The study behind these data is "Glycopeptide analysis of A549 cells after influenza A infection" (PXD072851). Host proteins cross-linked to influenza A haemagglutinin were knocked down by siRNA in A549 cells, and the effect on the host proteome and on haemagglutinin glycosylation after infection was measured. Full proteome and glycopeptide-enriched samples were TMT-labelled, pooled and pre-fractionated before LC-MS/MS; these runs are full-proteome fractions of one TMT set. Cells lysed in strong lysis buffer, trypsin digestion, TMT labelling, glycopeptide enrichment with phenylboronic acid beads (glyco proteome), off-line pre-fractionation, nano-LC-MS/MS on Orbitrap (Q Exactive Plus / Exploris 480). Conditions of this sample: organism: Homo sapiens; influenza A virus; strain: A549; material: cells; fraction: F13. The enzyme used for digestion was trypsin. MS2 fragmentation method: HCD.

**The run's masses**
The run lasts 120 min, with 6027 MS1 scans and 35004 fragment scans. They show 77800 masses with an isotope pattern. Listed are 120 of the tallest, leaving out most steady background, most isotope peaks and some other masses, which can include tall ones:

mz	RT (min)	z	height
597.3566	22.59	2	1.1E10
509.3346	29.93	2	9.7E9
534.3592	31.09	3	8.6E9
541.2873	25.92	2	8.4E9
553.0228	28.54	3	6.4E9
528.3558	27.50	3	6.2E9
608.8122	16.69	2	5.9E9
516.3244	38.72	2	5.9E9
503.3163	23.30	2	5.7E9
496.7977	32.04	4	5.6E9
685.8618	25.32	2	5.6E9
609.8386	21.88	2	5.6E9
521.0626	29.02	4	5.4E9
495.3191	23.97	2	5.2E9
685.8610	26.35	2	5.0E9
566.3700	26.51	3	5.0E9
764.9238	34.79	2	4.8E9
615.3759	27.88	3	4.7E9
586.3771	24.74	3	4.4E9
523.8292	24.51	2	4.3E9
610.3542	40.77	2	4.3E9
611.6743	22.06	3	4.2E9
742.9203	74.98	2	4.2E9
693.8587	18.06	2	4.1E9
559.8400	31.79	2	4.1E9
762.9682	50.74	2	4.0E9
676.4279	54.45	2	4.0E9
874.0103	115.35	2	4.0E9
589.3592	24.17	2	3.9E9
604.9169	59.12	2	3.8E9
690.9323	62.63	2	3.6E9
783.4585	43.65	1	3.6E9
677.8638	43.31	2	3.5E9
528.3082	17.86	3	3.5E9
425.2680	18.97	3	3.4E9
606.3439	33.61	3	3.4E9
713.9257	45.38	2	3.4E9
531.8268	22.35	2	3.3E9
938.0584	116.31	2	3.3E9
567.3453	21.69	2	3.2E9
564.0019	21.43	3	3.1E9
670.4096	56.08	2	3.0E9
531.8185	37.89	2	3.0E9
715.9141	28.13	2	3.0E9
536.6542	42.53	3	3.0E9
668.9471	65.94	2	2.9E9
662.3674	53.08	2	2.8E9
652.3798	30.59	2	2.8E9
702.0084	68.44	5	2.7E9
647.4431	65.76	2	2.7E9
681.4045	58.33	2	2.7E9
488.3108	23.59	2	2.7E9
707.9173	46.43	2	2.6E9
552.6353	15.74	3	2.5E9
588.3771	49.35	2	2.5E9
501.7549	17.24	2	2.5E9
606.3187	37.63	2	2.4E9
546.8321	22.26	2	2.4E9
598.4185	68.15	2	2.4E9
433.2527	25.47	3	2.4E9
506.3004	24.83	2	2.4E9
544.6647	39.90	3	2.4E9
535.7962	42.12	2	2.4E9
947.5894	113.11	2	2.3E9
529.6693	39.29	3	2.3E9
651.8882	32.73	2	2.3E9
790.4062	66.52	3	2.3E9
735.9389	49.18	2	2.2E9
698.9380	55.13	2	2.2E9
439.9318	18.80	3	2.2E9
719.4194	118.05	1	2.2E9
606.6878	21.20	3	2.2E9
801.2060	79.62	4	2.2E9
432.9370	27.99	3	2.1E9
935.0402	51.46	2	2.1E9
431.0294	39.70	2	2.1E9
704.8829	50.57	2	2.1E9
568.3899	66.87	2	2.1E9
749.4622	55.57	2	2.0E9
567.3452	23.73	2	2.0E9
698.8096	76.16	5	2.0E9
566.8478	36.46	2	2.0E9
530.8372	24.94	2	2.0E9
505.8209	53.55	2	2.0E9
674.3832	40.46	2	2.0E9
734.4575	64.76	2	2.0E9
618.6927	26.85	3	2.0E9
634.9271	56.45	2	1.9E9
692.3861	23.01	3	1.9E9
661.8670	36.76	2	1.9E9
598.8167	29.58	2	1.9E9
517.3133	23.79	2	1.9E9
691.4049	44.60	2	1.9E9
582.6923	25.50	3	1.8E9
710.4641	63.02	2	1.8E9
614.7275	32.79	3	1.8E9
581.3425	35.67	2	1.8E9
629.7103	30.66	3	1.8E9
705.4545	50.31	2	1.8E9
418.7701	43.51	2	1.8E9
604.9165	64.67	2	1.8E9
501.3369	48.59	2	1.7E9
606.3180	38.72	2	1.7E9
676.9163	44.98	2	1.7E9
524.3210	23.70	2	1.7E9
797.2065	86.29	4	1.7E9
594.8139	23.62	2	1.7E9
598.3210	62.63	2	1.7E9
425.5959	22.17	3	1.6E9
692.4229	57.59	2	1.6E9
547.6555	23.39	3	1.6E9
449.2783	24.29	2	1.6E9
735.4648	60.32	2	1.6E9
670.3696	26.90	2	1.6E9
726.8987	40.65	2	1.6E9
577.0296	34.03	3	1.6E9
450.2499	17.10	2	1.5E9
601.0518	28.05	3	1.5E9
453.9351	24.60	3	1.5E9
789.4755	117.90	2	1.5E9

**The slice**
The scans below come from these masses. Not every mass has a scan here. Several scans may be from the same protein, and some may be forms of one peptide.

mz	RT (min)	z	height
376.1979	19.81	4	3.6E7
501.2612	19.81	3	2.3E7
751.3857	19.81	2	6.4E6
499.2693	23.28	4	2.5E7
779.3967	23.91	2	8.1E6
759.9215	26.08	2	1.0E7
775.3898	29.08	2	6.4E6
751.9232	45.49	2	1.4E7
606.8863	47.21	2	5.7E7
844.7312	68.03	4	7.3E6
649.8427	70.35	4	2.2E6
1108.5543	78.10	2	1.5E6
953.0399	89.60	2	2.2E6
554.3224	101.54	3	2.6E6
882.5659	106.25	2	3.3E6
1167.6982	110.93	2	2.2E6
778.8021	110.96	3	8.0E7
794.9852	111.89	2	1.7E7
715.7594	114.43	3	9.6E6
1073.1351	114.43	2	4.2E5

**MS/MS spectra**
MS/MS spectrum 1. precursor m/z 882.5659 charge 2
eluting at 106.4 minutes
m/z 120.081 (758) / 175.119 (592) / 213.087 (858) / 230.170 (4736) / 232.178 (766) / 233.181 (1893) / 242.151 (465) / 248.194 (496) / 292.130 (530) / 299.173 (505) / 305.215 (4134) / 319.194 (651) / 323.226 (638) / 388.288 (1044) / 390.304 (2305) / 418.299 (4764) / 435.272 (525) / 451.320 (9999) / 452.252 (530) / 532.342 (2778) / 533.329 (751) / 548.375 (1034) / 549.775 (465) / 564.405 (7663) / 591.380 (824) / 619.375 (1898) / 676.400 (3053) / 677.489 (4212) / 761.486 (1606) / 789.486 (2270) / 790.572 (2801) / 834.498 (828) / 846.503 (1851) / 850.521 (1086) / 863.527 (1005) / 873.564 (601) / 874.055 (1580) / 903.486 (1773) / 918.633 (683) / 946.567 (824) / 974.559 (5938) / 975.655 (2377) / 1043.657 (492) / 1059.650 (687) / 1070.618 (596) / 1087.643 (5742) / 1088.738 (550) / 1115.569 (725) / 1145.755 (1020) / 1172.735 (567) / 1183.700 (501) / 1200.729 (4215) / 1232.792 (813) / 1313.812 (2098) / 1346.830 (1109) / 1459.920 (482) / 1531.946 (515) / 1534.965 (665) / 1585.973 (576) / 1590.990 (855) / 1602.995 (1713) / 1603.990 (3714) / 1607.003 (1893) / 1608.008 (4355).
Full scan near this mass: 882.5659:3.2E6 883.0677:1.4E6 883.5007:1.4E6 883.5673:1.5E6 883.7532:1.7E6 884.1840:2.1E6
Annotation: 242.151 (int(QL)), 299.173 (int(LGQ)), 305.215 (whole tag), 390.304 (a1), 418.299 (b1), 451.320 (y1), 532.342 (b2), 564.405 (y2), 591.380 (a3), 619.375 (b3), 676.400 (b4), 677.489 (y3), 761.486 (a5), 789.486 (b5), 790.572 (y4), 846.503 (b6), 873.564 (p-H2O++), 874.055 (p-NH3++), 918.633 (y5), 946.567 (a7), 974.559 (b7), 975.655 (y6), 1059.650 (a8), 1070.618 (b8-NH3), 1087.643 (b8), 1088.738 (y7), 1145.755 (y8), 1172.735 (a9), 1183.700 (b9-NH3), 1200.729 (b9), 1232.792 (y9), 1313.812 (b10), 1346.830 (y10)
Proposed sequence: [TMTpro]-LNSGLGQLILK[TMTpro]
ID confidence: high
From: Actin-binding LIM protein 1 (ABLIM1, O14639)

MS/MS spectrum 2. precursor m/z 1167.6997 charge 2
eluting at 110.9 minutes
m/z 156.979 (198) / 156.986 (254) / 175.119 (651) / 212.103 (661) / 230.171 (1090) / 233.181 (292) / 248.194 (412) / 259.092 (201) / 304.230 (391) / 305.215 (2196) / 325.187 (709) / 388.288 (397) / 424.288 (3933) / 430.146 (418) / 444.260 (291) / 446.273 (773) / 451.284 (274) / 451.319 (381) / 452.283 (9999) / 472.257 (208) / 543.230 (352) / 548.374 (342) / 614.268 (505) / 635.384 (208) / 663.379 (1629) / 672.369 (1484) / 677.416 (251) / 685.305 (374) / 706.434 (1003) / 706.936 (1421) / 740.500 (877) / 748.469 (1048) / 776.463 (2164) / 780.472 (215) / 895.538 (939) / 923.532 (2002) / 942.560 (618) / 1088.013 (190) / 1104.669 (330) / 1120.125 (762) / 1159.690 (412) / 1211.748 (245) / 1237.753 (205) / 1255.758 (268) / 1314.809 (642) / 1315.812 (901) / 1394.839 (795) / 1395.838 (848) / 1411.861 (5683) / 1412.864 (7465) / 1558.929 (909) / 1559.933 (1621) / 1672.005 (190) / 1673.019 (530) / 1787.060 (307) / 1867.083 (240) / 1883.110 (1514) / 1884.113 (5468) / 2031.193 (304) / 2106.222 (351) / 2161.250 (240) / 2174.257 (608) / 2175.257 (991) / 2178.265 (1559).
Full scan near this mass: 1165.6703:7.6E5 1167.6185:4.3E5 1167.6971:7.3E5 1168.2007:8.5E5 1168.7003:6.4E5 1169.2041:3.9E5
Annotation: 175.119 (y1), 212.103 (int(PN)), 305.215 (whole tag), 325.187 (int(PNL)), 424.288 (a1), 446.273 (y4), 452.283 (b1), 472.257 (int(PNLF)), 635.384 (a3), 663.379 (b3), 672.369 (y6), 706.434 (y10++), 706.936 (y10++ M+1), 740.500 (int(PPLK[TMTpro])), 748.469 (a4), 776.463 (b4), 895.538 (a5), 923.532 (b5), 1104.669 (y7), 1314.809 (y9), 1315.812 (y9 M+1), 1394.839 (y10-NH3), 1395.838 (y10-NH3 M+1), 1411.861 (y10), 1412.864 (y10 M+1), 1558.929 (y11), 1559.933 (y11 M+1), 1672.005 (y12), 1883.110 (y14)
Proposed sequence: [TMTpro]-FPNLFPPLK[TMTpro]PETVAR
ID confidence: high
From: Short-chain dehydrogenase/reductase 3 (DHRS3, O75911)

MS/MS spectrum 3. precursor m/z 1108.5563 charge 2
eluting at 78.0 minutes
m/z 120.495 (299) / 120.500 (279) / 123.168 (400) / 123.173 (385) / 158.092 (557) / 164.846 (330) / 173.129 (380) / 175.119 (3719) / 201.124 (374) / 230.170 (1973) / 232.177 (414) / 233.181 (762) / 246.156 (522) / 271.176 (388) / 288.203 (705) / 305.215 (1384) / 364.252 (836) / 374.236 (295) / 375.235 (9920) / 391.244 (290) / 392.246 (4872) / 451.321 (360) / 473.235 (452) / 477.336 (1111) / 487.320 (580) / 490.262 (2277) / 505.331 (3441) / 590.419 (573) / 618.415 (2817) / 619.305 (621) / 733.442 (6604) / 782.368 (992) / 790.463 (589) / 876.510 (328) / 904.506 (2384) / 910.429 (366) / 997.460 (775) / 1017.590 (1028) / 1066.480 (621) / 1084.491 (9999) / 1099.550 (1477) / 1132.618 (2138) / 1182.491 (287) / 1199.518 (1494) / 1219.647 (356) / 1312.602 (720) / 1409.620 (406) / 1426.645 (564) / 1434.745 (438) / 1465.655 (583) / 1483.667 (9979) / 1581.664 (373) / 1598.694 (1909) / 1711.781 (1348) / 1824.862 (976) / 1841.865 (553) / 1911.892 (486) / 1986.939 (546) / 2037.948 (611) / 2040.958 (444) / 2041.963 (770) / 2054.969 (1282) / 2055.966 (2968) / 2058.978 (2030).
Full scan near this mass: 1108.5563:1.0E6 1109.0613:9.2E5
Annotation: 158.092 (y1-NH3), 173.129 (int(SL-CO)), 175.119 (y1), 201.124 (int(SL)), 271.176 (y2-NH3), 288.203 (y2), 305.215 (whole tag), 364.252 (a1), 375.235 (y3), 392.246 (b1), 473.235 (y4-NH3), 477.336 (a2), 487.320 (b2-H2O), 490.262 (y4), 505.331 (b2), 590.419 (a3), 618.415 (b3), 619.305 (y5), 733.442 (b4), 782.368 (y6), 790.463 (b5), 876.510 (a6), 904.506 (b6), 910.429 (y7), 997.460 (y8), 1017.590 (b7), 1066.480 (y9-H2O), 1084.491 (y9), 1099.550 (p-H2O++), 1132.618 (b8), 1182.491 (y10-NH3), 1199.518 (y10), 1219.647 (b9), 1312.602 (y11), 1409.620 (y12-NH3), 1426.645 (y12), 1434.745 (b11), 1465.655 (y13-H2O), 1483.667 (y13), 1581.664 (y14-NH3), 1598.694 (y14), 1711.781 (y15), 1824.862 (y16), 1841.865 (b14), 1911.892 (b15-NH3)
Proposed sequence: [TMTpro]-SLLDGNIDSSQYEDSLR
ID confidence: high
From: Paired amphipathic helix protein Sin3a (SIN3A, Q96ST3)

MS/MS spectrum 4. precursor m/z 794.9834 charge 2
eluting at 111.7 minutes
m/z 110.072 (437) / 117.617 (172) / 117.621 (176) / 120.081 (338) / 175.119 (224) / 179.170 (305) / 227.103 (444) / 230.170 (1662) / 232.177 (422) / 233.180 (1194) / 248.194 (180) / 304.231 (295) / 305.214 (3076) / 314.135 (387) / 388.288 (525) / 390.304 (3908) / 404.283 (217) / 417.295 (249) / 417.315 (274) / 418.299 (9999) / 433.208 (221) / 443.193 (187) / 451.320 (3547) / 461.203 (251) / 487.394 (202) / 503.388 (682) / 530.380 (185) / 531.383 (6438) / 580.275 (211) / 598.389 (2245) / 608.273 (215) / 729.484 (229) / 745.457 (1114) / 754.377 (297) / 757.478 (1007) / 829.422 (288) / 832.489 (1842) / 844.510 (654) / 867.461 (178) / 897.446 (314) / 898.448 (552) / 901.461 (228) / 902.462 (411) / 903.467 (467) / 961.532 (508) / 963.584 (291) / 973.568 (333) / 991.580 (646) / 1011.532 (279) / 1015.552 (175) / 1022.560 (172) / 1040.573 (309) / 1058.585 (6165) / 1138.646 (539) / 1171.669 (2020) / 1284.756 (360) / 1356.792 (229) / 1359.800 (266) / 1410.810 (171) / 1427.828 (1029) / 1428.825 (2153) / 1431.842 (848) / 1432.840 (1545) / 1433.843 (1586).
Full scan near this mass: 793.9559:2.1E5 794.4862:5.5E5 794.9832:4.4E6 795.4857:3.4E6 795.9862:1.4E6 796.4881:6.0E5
Annotation: 120.081 (immonium F), 227.103 (int(PE)), 305.214 (whole tag), 314.135 (int(PES)), 390.304 (a1), 418.299 (b1), 451.320 (y1), 461.203 (int(PESF)), 503.388 (a2), 531.383 (b2), 598.389 (y2), 608.273 (int(PESFF)), 729.484 (a4), 745.457 (y3), 757.478 (b4), 832.489 (y4), 844.510 (b5), 961.532 (y5), 963.584 (a6), 973.568 (b6-H2O), 991.580 (b6), 1040.573 (y6-H2O), 1058.585 (y6), 1138.646 (b7), 1171.669 (y7)
Proposed sequence: [TMTpro]-ILPESFFK[TMTpro]
ID confidence: high
From: WW domain-containing transcription regulator protein 1 (WWTR1, Q9GZV5)

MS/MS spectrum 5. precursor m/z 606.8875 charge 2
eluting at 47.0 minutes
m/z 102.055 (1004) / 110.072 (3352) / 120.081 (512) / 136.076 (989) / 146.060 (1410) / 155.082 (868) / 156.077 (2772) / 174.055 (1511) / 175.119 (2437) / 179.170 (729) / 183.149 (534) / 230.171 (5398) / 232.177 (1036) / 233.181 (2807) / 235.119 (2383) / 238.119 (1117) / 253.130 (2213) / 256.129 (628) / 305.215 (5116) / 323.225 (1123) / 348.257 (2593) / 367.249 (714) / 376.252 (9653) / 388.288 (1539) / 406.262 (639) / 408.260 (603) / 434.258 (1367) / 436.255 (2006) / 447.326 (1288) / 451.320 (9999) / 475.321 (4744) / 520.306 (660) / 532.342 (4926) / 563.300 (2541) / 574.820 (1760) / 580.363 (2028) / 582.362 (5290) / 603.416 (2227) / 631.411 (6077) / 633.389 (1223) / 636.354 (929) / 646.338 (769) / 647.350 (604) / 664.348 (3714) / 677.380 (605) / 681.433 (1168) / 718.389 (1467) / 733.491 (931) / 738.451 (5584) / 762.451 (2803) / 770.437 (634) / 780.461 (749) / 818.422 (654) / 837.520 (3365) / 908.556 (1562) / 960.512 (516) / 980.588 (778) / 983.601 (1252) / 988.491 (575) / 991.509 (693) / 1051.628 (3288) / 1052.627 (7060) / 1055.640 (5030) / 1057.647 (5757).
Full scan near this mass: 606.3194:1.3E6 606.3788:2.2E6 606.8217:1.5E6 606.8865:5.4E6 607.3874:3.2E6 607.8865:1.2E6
Annotation: nothing assigned
Proposed sequence: no confident match

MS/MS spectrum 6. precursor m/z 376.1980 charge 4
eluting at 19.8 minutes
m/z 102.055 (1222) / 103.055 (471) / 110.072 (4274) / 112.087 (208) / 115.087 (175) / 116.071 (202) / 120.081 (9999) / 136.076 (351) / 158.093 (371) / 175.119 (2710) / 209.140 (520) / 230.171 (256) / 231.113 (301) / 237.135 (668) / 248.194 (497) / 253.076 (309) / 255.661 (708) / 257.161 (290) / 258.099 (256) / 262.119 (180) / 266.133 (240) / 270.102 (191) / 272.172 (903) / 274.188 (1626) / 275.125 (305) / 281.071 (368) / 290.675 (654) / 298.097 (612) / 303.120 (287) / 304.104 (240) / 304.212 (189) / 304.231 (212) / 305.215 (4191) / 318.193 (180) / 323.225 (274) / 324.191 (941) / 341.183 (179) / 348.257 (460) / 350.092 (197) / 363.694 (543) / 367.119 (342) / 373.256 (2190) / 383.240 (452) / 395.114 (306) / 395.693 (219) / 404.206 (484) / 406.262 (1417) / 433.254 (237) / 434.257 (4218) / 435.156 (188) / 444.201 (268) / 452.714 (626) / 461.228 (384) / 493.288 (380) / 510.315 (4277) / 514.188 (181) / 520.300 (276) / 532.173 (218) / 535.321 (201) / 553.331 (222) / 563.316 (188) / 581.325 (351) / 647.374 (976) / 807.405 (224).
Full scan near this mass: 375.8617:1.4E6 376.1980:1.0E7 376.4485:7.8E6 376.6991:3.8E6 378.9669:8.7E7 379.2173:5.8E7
Annotation: 102.055 (immonium E), 110.072 (immonium H), 112.087 (immonium R-NH3), 120.081 (immonium F), 158.093 (y1-NH3), 175.119 (y1), 209.140 (int(HV-CO)), 237.135 (int(HV)), 255.661 (y4++), 257.161 (y2-NH3), 262.119 (int(FN)), 270.102 (int(C[Carbamidomethyl]H-CO)), 274.188 (y2), 275.125 (int(HH)), 298.097 (int(C[Carbamidomethyl]H)), 305.215 (whole tag), 324.191 (y5++), 373.256 (y3), 395.693 (y6-NH3++), 404.206 (y6++), 406.262 (a1), 434.257 (b1), 435.156 (int(C[Carbamidomethyl]HH)), 452.714 (y7-NH3++), 461.228 (y7++), 493.288 (y4-NH3), 510.315 (y4), 553.331 (a2), 563.316 (b2-H2O), 581.325 (b2), 647.374 (y5), 807.405 (y6)
Proposed sequence: [TMTpro]-EFNC[Carbamidomethyl]HHVVR
ID confidence: high
From: Insulin-like growth factor 1 receptor (IGF1R, P08069)

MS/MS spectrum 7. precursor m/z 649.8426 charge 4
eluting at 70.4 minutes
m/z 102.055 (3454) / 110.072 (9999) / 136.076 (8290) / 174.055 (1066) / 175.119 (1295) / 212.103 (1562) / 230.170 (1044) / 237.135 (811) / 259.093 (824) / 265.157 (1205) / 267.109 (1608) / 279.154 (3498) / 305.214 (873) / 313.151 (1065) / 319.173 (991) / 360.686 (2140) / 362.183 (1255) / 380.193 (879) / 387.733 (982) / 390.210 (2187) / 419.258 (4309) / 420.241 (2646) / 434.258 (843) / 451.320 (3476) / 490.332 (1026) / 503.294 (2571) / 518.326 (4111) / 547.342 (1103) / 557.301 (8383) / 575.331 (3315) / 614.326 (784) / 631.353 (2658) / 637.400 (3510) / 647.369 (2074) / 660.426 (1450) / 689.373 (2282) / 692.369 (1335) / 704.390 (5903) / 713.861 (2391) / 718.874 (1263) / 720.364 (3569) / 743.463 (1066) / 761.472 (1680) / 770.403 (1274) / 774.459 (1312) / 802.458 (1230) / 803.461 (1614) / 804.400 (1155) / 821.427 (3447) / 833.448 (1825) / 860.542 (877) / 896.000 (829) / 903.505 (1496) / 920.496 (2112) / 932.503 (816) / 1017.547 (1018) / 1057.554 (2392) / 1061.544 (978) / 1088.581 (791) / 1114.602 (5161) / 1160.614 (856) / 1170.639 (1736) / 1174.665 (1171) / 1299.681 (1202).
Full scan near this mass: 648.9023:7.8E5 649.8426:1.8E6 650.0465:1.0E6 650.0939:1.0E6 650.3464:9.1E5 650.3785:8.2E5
Annotation: 102.055 (immonium E), 110.072 (immonium H), 175.119 (y1), 237.135 (int(VH)), 259.093 (int(EE)), 267.109 (int(HE)), 305.214 (whole tag), 319.173 (y3), 362.183 (int(HEL-H2O)), 380.193 (int(HEL)), 390.210 (y4), 419.258 (b1), 490.332 (a2), 503.294 (y5), 518.326 (b2), 614.326 (y6-NH3), 631.353 (y6), 647.369 (b3), 704.390 (b4), 713.861 (b10++), 718.874 (y12++), 770.403 (b11++), 803.461 (b5), 804.400 (y7-NH3), 821.427 (y7), 920.496 (y8), 932.503 (b6), 1057.554 (y9), 1061.544 (b7), 1160.614 (b8), 1170.639 (y10), 1299.681 (y11)
Proposed sequence: [TMTpro]-NVEGVEEVHELHVW[Trp->Kynurenin]QLAGSR
ID confidence: fairly high
From: Proton-coupled zinc antiporter SLC30A1 (SLC30A1, Q9Y6M5)

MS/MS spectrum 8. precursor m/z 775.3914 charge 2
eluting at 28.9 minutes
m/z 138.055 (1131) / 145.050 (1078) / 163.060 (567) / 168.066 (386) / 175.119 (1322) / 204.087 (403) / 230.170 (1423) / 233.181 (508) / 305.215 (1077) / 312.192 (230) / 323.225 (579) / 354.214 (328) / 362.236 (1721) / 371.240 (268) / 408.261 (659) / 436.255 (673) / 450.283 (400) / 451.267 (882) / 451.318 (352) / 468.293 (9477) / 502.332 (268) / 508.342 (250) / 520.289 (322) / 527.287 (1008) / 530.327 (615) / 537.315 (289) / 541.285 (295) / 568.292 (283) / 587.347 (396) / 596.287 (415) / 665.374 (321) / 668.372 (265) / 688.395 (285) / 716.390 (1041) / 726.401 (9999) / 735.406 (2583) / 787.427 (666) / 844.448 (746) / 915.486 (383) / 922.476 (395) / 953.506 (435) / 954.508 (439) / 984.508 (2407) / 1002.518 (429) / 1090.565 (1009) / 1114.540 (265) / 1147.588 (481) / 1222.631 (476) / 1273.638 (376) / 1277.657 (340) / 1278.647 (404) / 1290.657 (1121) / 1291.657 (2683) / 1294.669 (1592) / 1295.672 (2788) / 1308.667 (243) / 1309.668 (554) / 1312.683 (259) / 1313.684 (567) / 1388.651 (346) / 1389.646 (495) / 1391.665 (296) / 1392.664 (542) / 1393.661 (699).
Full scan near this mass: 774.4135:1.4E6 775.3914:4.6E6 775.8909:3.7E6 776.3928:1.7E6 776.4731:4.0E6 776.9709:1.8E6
Annotation: 305.215 (whole tag), 408.261 (a1), 436.255 (b1), 451.318 (y1), 508.342 (y2), 568.292 (a2), 596.287 (b2), 668.372 (y3), 953.506 (y6), 954.508 (y6 M+1)
Proposed sequence: [TMTpro]-MC[Carbamidomethyl]PSTC[Carbamidomethyl]GK[TMTpro] with an M+1 precursor
ID confidence: low
From: Insulin-like growth factor 1 receptor (IGF1R, P08069), if the peptide is right

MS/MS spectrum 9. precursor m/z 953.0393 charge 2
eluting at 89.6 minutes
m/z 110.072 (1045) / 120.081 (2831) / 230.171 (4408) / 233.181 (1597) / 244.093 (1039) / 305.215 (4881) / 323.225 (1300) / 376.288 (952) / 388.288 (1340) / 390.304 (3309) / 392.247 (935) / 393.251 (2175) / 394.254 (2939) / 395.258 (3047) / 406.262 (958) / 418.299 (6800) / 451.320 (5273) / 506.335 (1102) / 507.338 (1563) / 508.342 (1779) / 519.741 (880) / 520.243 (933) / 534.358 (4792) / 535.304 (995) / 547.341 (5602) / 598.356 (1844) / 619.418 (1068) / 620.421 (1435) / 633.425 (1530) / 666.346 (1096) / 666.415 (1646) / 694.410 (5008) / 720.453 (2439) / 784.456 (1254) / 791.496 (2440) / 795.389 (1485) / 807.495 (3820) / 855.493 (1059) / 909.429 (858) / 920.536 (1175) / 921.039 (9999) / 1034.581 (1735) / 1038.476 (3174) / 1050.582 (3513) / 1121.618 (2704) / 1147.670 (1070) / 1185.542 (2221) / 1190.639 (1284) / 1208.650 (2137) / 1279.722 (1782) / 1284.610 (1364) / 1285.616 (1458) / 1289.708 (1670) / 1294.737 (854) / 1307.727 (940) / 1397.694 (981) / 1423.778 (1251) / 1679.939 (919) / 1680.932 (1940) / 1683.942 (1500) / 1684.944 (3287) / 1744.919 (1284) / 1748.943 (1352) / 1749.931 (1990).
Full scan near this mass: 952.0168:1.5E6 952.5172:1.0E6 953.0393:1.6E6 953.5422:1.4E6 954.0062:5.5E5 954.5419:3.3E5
Annotation: 120.081 (immonium F), 305.215 (whole tag), 390.304 (a1), 418.299 (b1), 451.320 (y1), 534.358 (y2-CH4SO), 547.341 (b2), 598.356 (y2), 633.425 (y3-CH4SO), 666.415 (a3), 694.410 (b3), 784.456 (y4), 791.496 (y5-CH4SO), 807.495 (b4), 855.493 (y5), 920.536 (y6-CH4SO), 921.039 (p-CH4SO++), 1034.581 (y7-CH4SO), 1050.582 (b6), 1121.618 (b7), 1147.670 (y8-CH4SO), 1190.639 (b8-H2O), 1208.650 (b8), 1279.722 (a9), 1289.708 (b9-H2O), 1294.737 (y9-CH4SO), 1307.727 (b9), 1423.778 (y10-CH4SO)
Proposed sequence: [TMTpro]-IEFLNEASVM[Oxidation]K[TMTpro]
ID confidence: high
From: Insulin-like growth factor 1 receptor (IGF1R, P08069) (or a close relative)

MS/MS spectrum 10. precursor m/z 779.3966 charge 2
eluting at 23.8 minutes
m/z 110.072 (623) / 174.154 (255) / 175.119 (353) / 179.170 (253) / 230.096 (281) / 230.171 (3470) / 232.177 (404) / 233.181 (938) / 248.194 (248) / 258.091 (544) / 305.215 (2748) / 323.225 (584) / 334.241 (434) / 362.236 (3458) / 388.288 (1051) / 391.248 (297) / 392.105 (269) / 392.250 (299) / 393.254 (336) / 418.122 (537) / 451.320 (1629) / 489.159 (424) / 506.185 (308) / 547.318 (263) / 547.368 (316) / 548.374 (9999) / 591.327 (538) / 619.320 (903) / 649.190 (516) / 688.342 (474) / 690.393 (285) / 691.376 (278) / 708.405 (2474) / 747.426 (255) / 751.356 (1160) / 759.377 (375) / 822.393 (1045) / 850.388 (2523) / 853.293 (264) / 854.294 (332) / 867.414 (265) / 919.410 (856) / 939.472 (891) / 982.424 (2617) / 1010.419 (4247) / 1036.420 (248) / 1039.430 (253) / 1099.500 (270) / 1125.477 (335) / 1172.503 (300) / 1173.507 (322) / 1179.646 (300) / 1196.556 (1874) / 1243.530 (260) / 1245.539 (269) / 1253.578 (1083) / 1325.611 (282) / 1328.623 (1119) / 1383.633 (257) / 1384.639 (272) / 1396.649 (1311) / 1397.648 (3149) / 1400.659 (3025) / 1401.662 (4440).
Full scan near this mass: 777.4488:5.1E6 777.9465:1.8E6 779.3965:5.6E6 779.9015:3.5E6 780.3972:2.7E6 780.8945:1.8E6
Annotation: 230.096 (int(PC[Carbamidomethyl]-CO)), 258.091 (int(PC[Carbamidomethyl])), 305.215 (whole tag), 334.241 (a1), 362.236 (b1), 392.105 (int(C[Carbamidomethyl]C[Carbamidomethyl]A)), 418.122 (int(PC[Carbamidomethyl]C[Carbamidomethyl])), 451.320 (y1), 489.159 (int(PC[Carbamidomethyl]C[Carbamidomethyl]A)), 548.374 (y2), 591.327 (a3), 619.320 (b3), 649.190 (int(PC[Carbamidomethyl]C[Carbamidomethyl]AC[Carbamidomethyl])), 690.393 (y3-H2O), 691.376 (y3-NH3), 708.405 (y3), 822.393 (a5), 850.388 (b5), 939.472 (y5), 982.424 (a6), 1010.419 (b6), 1099.500 (y6), 1196.556 (y7)
Proposed sequence: [TMTpro]-GPC[Carbamidomethyl]C[Carbamidomethyl]AC[Carbamidomethyl]PK[TMTpro]
ID confidence: high
From: Insulin-like growth factor 1 receptor (IGF1R, P08069)

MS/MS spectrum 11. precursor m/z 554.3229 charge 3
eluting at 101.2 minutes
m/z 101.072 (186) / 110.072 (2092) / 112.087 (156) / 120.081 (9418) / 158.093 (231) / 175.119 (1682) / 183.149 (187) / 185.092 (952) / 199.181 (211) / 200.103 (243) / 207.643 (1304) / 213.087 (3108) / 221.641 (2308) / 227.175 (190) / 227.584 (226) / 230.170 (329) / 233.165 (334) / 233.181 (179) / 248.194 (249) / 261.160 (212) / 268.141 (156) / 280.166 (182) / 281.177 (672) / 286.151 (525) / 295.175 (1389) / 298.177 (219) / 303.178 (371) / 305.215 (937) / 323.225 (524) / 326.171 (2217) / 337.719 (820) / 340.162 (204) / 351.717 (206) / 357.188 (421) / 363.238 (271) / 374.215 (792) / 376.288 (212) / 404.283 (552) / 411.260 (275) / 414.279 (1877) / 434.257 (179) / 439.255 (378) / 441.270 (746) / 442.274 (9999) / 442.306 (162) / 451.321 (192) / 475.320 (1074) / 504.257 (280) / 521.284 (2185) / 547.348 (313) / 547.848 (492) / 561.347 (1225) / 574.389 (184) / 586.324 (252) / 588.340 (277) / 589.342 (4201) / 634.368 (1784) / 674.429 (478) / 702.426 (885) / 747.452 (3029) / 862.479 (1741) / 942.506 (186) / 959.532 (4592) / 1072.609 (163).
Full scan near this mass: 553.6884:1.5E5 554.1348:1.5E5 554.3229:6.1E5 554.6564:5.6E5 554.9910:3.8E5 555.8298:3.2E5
Annotation: 101.072 (immonium Q), 110.072 (immonium H), 112.087 (immonium R-NH3), 120.081 (immonium F), 158.093 (y1-NH3), 175.119 (y1), 185.092 (int(PD-CO)), 199.181 (int(LL-CO)), 200.103 (int(AQ)), 213.087 (int(PD)), 221.641 (b1++), 227.175 (int(LL)), 233.165 (int(FI-CO)), 261.160 (int(FI)), 286.151 (y2-NH3), 295.175 (b2++), 303.178 (y2), 305.215 (whole tag), 326.171 (int(IPD)), 351.717 (b3++), 357.188 (y3-NH3), 374.215 (y3), 414.279 (a1), 439.255 (int(IPDL)), 442.274 (b1), 504.257 (y4-NH3), 521.284 (y4), 561.347 (a2), 586.324 (int(PDLLF)), 589.342 (b2), 634.368 (y5), 674.429 (a3), 702.426 (b3), 747.452 (y6), 862.479 (y7), 942.506 (y8-NH3), 959.532 (y8), 1072.609 (y9)
Proposed sequence: [TMTpro]-HFIPDLLFAQR
ID confidence: high
From: Paired amphipathic helix protein Sin3a (SIN3A, Q96ST3)

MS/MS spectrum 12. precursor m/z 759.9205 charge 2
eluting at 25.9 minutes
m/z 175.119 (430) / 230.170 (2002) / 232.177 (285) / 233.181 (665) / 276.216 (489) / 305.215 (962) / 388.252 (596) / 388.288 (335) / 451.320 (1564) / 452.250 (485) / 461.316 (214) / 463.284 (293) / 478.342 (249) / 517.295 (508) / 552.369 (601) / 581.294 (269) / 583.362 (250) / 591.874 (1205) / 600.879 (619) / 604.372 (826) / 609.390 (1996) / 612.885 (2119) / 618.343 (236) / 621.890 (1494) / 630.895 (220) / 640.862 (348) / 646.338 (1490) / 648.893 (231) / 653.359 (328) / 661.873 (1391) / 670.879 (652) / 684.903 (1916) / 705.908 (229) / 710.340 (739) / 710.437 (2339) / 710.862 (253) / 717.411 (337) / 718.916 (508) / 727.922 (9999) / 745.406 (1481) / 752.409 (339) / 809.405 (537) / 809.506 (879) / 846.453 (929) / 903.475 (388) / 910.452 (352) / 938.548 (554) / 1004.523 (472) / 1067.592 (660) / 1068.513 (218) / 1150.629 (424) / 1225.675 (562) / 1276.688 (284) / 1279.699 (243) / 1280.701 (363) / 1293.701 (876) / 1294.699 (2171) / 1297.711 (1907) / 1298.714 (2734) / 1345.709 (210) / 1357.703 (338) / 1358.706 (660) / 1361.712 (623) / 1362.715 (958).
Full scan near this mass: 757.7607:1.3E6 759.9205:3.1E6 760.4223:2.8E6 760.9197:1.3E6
Annotation: 305.215 (whole tag), 451.320 (y1), 452.250 (b1), 517.295 (b2-CH4SO), 552.369 (y2), 581.294 (b2), 609.390 (y3), 646.338 (b3-CH4SO), 710.340 (b3), 710.437 (y4), 727.922 (p-CH4SO++), 745.406 (b4-CH4SO), 809.405 (b4), 809.506 (y5), 846.453 (b5-CH4SO), 903.475 (b6-CH4SO), 910.452 (b5), 938.548 (y6), 1004.523 (b7-CH4SO), 1067.592 (y7), 1068.513 (b7)
Proposed sequence: [TMTpro]-M[Oxidation]EEVTGTK[TMTpro]
ID confidence: high
From: Insulin-like growth factor 1 receptor (IGF1R, P08069)

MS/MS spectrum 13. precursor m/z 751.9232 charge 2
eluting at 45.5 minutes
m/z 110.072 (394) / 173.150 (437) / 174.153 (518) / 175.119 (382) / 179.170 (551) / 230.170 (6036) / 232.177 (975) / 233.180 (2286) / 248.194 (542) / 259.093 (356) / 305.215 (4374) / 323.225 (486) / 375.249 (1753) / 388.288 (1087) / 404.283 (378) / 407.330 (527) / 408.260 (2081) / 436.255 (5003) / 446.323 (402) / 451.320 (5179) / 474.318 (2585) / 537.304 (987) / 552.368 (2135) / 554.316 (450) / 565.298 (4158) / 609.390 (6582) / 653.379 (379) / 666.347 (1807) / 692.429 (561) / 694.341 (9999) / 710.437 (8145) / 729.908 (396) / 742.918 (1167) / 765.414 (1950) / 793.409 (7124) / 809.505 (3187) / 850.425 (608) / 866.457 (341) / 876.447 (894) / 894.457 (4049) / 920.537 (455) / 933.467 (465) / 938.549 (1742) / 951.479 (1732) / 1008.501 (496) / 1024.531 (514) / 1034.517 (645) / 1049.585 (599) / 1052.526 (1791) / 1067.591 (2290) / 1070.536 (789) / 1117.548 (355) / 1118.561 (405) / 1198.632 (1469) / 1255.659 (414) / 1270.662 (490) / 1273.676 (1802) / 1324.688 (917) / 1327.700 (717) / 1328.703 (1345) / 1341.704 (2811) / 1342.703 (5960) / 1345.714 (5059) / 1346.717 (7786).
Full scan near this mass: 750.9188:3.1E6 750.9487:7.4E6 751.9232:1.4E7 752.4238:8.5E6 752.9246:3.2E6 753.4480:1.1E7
Relative to scan 12, the neutral mass is about 15.99 Da lighter. Shared peaks include scan 12's y1, y2, y3, y4, y5, y6 and y7. Shifted by that mass: scan 12's b1 to 436.255, b2 to 565.298, b3 to 694.341, b4 to 793.409, b5 to 894.457.
Annotation: 259.093 (int(EE)), 305.215 (whole tag), 408.260 (a1), 436.255 (b1), 451.320 (y1), 537.304 (a2), 552.368 (y2), 565.298 (b2), 609.390 (y3), 666.347 (a3), 692.429 (y4-H2O), 694.341 (b3), 710.437 (y4), 742.918 (p-H2O++), 765.414 (a4), 793.409 (b4), 809.505 (y5), 866.457 (a5), 876.447 (b5-H2O), 894.457 (b5), 920.537 (y6-H2O), 933.467 (b6-H2O), 938.549 (y6), 951.479 (b6), 1024.531 (a7), 1034.517 (b7-H2O), 1049.585 (y7-H2O), 1052.526 (b7), 1067.591 (y7)
Proposed sequence: [TMTpro]-MEEVTGTK[TMTpro]
ID confidence: high
From: Insulin-like growth factor 1 receptor (IGF1R, P08069)

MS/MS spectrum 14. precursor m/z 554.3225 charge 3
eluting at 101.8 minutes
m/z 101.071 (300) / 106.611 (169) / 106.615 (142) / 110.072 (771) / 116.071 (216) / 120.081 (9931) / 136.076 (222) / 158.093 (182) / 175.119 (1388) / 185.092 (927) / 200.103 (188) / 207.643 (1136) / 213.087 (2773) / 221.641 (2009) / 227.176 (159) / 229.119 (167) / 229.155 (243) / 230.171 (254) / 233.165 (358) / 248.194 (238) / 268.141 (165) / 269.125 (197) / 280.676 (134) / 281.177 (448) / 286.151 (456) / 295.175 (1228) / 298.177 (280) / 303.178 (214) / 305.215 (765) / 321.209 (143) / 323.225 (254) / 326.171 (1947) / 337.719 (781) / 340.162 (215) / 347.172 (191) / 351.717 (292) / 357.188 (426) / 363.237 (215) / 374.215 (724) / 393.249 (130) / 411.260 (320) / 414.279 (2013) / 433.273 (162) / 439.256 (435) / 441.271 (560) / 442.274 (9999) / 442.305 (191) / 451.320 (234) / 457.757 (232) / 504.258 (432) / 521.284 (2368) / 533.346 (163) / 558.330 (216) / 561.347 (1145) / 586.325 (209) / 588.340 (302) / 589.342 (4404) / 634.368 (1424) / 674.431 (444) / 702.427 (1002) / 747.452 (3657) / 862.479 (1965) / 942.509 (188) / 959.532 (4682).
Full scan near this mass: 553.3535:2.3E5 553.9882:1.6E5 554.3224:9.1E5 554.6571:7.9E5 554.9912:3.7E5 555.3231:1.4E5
Same precursor as scan 11. Recurring here: scan 11's y1, y2, y3, y4, y5, y6, y7 and y8.
Annotation: 101.071 (immonium Q), 110.072 (immonium H), 120.081 (immonium F), 158.093 (y1-NH3), 175.119 (y1), 185.092 (int(PD-CO)), 200.103 (int(AQ)), 213.087 (int(PD)), 221.641 (b1++), 227.176 (int(LL)), 229.119 (int(DL)), 286.151 (y2-NH3), 295.175 (b2++), 303.178 (y2), 305.215 (whole tag), 326.171 (int(IPD)), 347.172 (int(FAQ)), 351.717 (b3++), 357.188 (y3-NH3), 374.215 (y3), 414.279 (a1), 439.256 (int(IPDL)), 442.274 (b1), 457.757 (b5++), 504.258 (y4-NH3), 521.284 (y4), 561.347 (a2), 586.325 (int(PDLLF)), 589.342 (b2), 634.368 (y5), 674.431 (a3), 702.427 (b3), 747.452 (y6), 862.479 (y7), 942.509 (y8-NH3), 959.532 (y8)
Proposed sequence: [TMTpro]-HFIPDLLFAQR
ID confidence: high
From: Paired amphipathic helix protein Sin3a (SIN3A, Q96ST3)

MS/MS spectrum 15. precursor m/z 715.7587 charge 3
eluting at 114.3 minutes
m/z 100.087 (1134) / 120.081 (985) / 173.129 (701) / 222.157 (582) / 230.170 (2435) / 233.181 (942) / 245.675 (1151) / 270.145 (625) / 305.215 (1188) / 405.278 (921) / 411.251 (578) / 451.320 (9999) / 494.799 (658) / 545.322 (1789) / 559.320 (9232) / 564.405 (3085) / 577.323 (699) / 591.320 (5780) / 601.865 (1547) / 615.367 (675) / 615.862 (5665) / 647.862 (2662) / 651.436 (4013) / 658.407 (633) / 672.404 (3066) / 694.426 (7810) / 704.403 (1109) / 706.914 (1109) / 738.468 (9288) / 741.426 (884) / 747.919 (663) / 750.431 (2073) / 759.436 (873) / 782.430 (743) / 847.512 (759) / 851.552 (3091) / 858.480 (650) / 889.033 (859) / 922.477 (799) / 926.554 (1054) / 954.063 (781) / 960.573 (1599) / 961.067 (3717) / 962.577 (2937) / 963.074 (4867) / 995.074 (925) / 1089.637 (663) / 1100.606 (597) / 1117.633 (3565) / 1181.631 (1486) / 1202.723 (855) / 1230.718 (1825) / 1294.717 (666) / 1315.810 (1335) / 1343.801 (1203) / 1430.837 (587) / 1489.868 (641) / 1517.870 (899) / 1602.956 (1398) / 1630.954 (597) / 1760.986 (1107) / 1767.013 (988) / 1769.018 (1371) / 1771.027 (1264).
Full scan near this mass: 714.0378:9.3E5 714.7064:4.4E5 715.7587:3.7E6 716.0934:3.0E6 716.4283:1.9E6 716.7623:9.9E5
Annotation: 120.081 (immonium F), 305.215 (whole tag), 451.320 (y1), 564.405 (y2), 591.320 (b7++), 647.862 (b8++), 651.436 (y3), 694.426 (p-CH4SO+++), 704.403 (b9++), 738.468 (y4), 747.919 (b10++), 782.430 (b11-H2O++), 847.512 (y12++), 851.552 (y5), 922.477 (b5-NH3), 1117.633 (b7-CH4SO), 1181.631 (b7), 1230.718 (b8-CH4SO), 1294.717 (b8), 1343.801 (b9-CH4SO), 1430.837 (b10-CH4SO), 1517.870 (b11-CH4SO), 1630.954 (b12-CH4SO)
Proposed sequence: [TMTpro]-M[Oxidation]RPSFLEIISSIK[TMTpro]
ID confidence: high
From: Insulin-like growth factor 1 receptor (IGF1R, P08069)

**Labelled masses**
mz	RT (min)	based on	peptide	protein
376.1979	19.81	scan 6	[TMTpro]-EFNC[Carbamidomethyl]HHVVR	IGF1R
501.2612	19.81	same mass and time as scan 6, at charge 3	[TMTpro]-EFNC[Carbamidomethyl]HHVVR	IGF1R
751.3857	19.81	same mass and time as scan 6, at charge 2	[TMTpro]-EFNC[Carbamidomethyl]HHVVR	IGF1R
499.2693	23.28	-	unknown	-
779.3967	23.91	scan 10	[TMTpro]-GPC[Carbamidomethyl]C[Carbamidomethyl]AC[Carbamidomethyl]PK[TMTpro]	IGF1R
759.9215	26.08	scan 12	[TMTpro]-M[Oxidation]EEVTGTK[TMTpro]	IGF1R
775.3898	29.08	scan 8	[TMTpro]-MC[Carbamidomethyl]PSTC[Carbamidomethyl]GK[TMTpro] with an M+1 precursor (uncertain)	IGF1R, if the peptide is right
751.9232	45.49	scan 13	[TMTpro]-MEEVTGTK[TMTpro]	IGF1R
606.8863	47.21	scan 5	unknown	-
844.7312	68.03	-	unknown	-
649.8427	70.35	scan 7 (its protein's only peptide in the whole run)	[TMTpro]-NVEGVEEVHELHVW[Trp->Kynurenin]QLAGSR	SLC30A1 (rests on one peptide)
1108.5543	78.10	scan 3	[TMTpro]-SLLDGNIDSSQYEDSLR	SIN3A
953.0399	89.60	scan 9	[TMTpro]-IEFLNEASVM[Oxidation]K[TMTpro]	IGF1R (or a close relative)
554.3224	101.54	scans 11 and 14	[TMTpro]-HFIPDLLFAQR	SIN3A
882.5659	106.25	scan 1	[TMTpro]-LNSGLGQLILK[TMTpro]	ABLIM1
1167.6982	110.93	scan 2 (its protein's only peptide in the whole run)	[TMTpro]-FPNLFPPLK[TMTpro]PETVAR	DHRS3 (rests on one peptide)
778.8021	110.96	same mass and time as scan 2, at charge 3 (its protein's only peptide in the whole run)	[TMTpro]-FPNLFPPLK[TMTpro]PETVAR	DHRS3 (rests on one peptide)
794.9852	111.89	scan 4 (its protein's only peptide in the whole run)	[TMTpro]-ILPESFFK[TMTpro]	WWTR1 (rests on one peptide)
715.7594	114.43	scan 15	[TMTpro]-M[Oxidation]RPSFLEIISSIK[TMTpro]	IGF1R
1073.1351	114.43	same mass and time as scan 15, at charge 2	[TMTpro]-M[Oxidation]RPSFLEIISSIK[TMTpro]	IGF1R

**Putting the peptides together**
- Scans 3, 11 and 14: 2 peptides of Paired amphipathic helix protein Sin3a (SIN3A, Q96ST3). These scans cover residues 818-828 and 968-984 of its 1273 residues.
- Scans 6, 9, 10, 12, 13 and 15: 5 peptides of Insulin-like growth factor 1 receptor (IGF1R, P08069). These scans cover residues 462-469, 697-704, 1045-1064 and 1255-1267 of its 1367 residues. 1 of the peptides could also come from a close relative. Scan 8 may belong here too.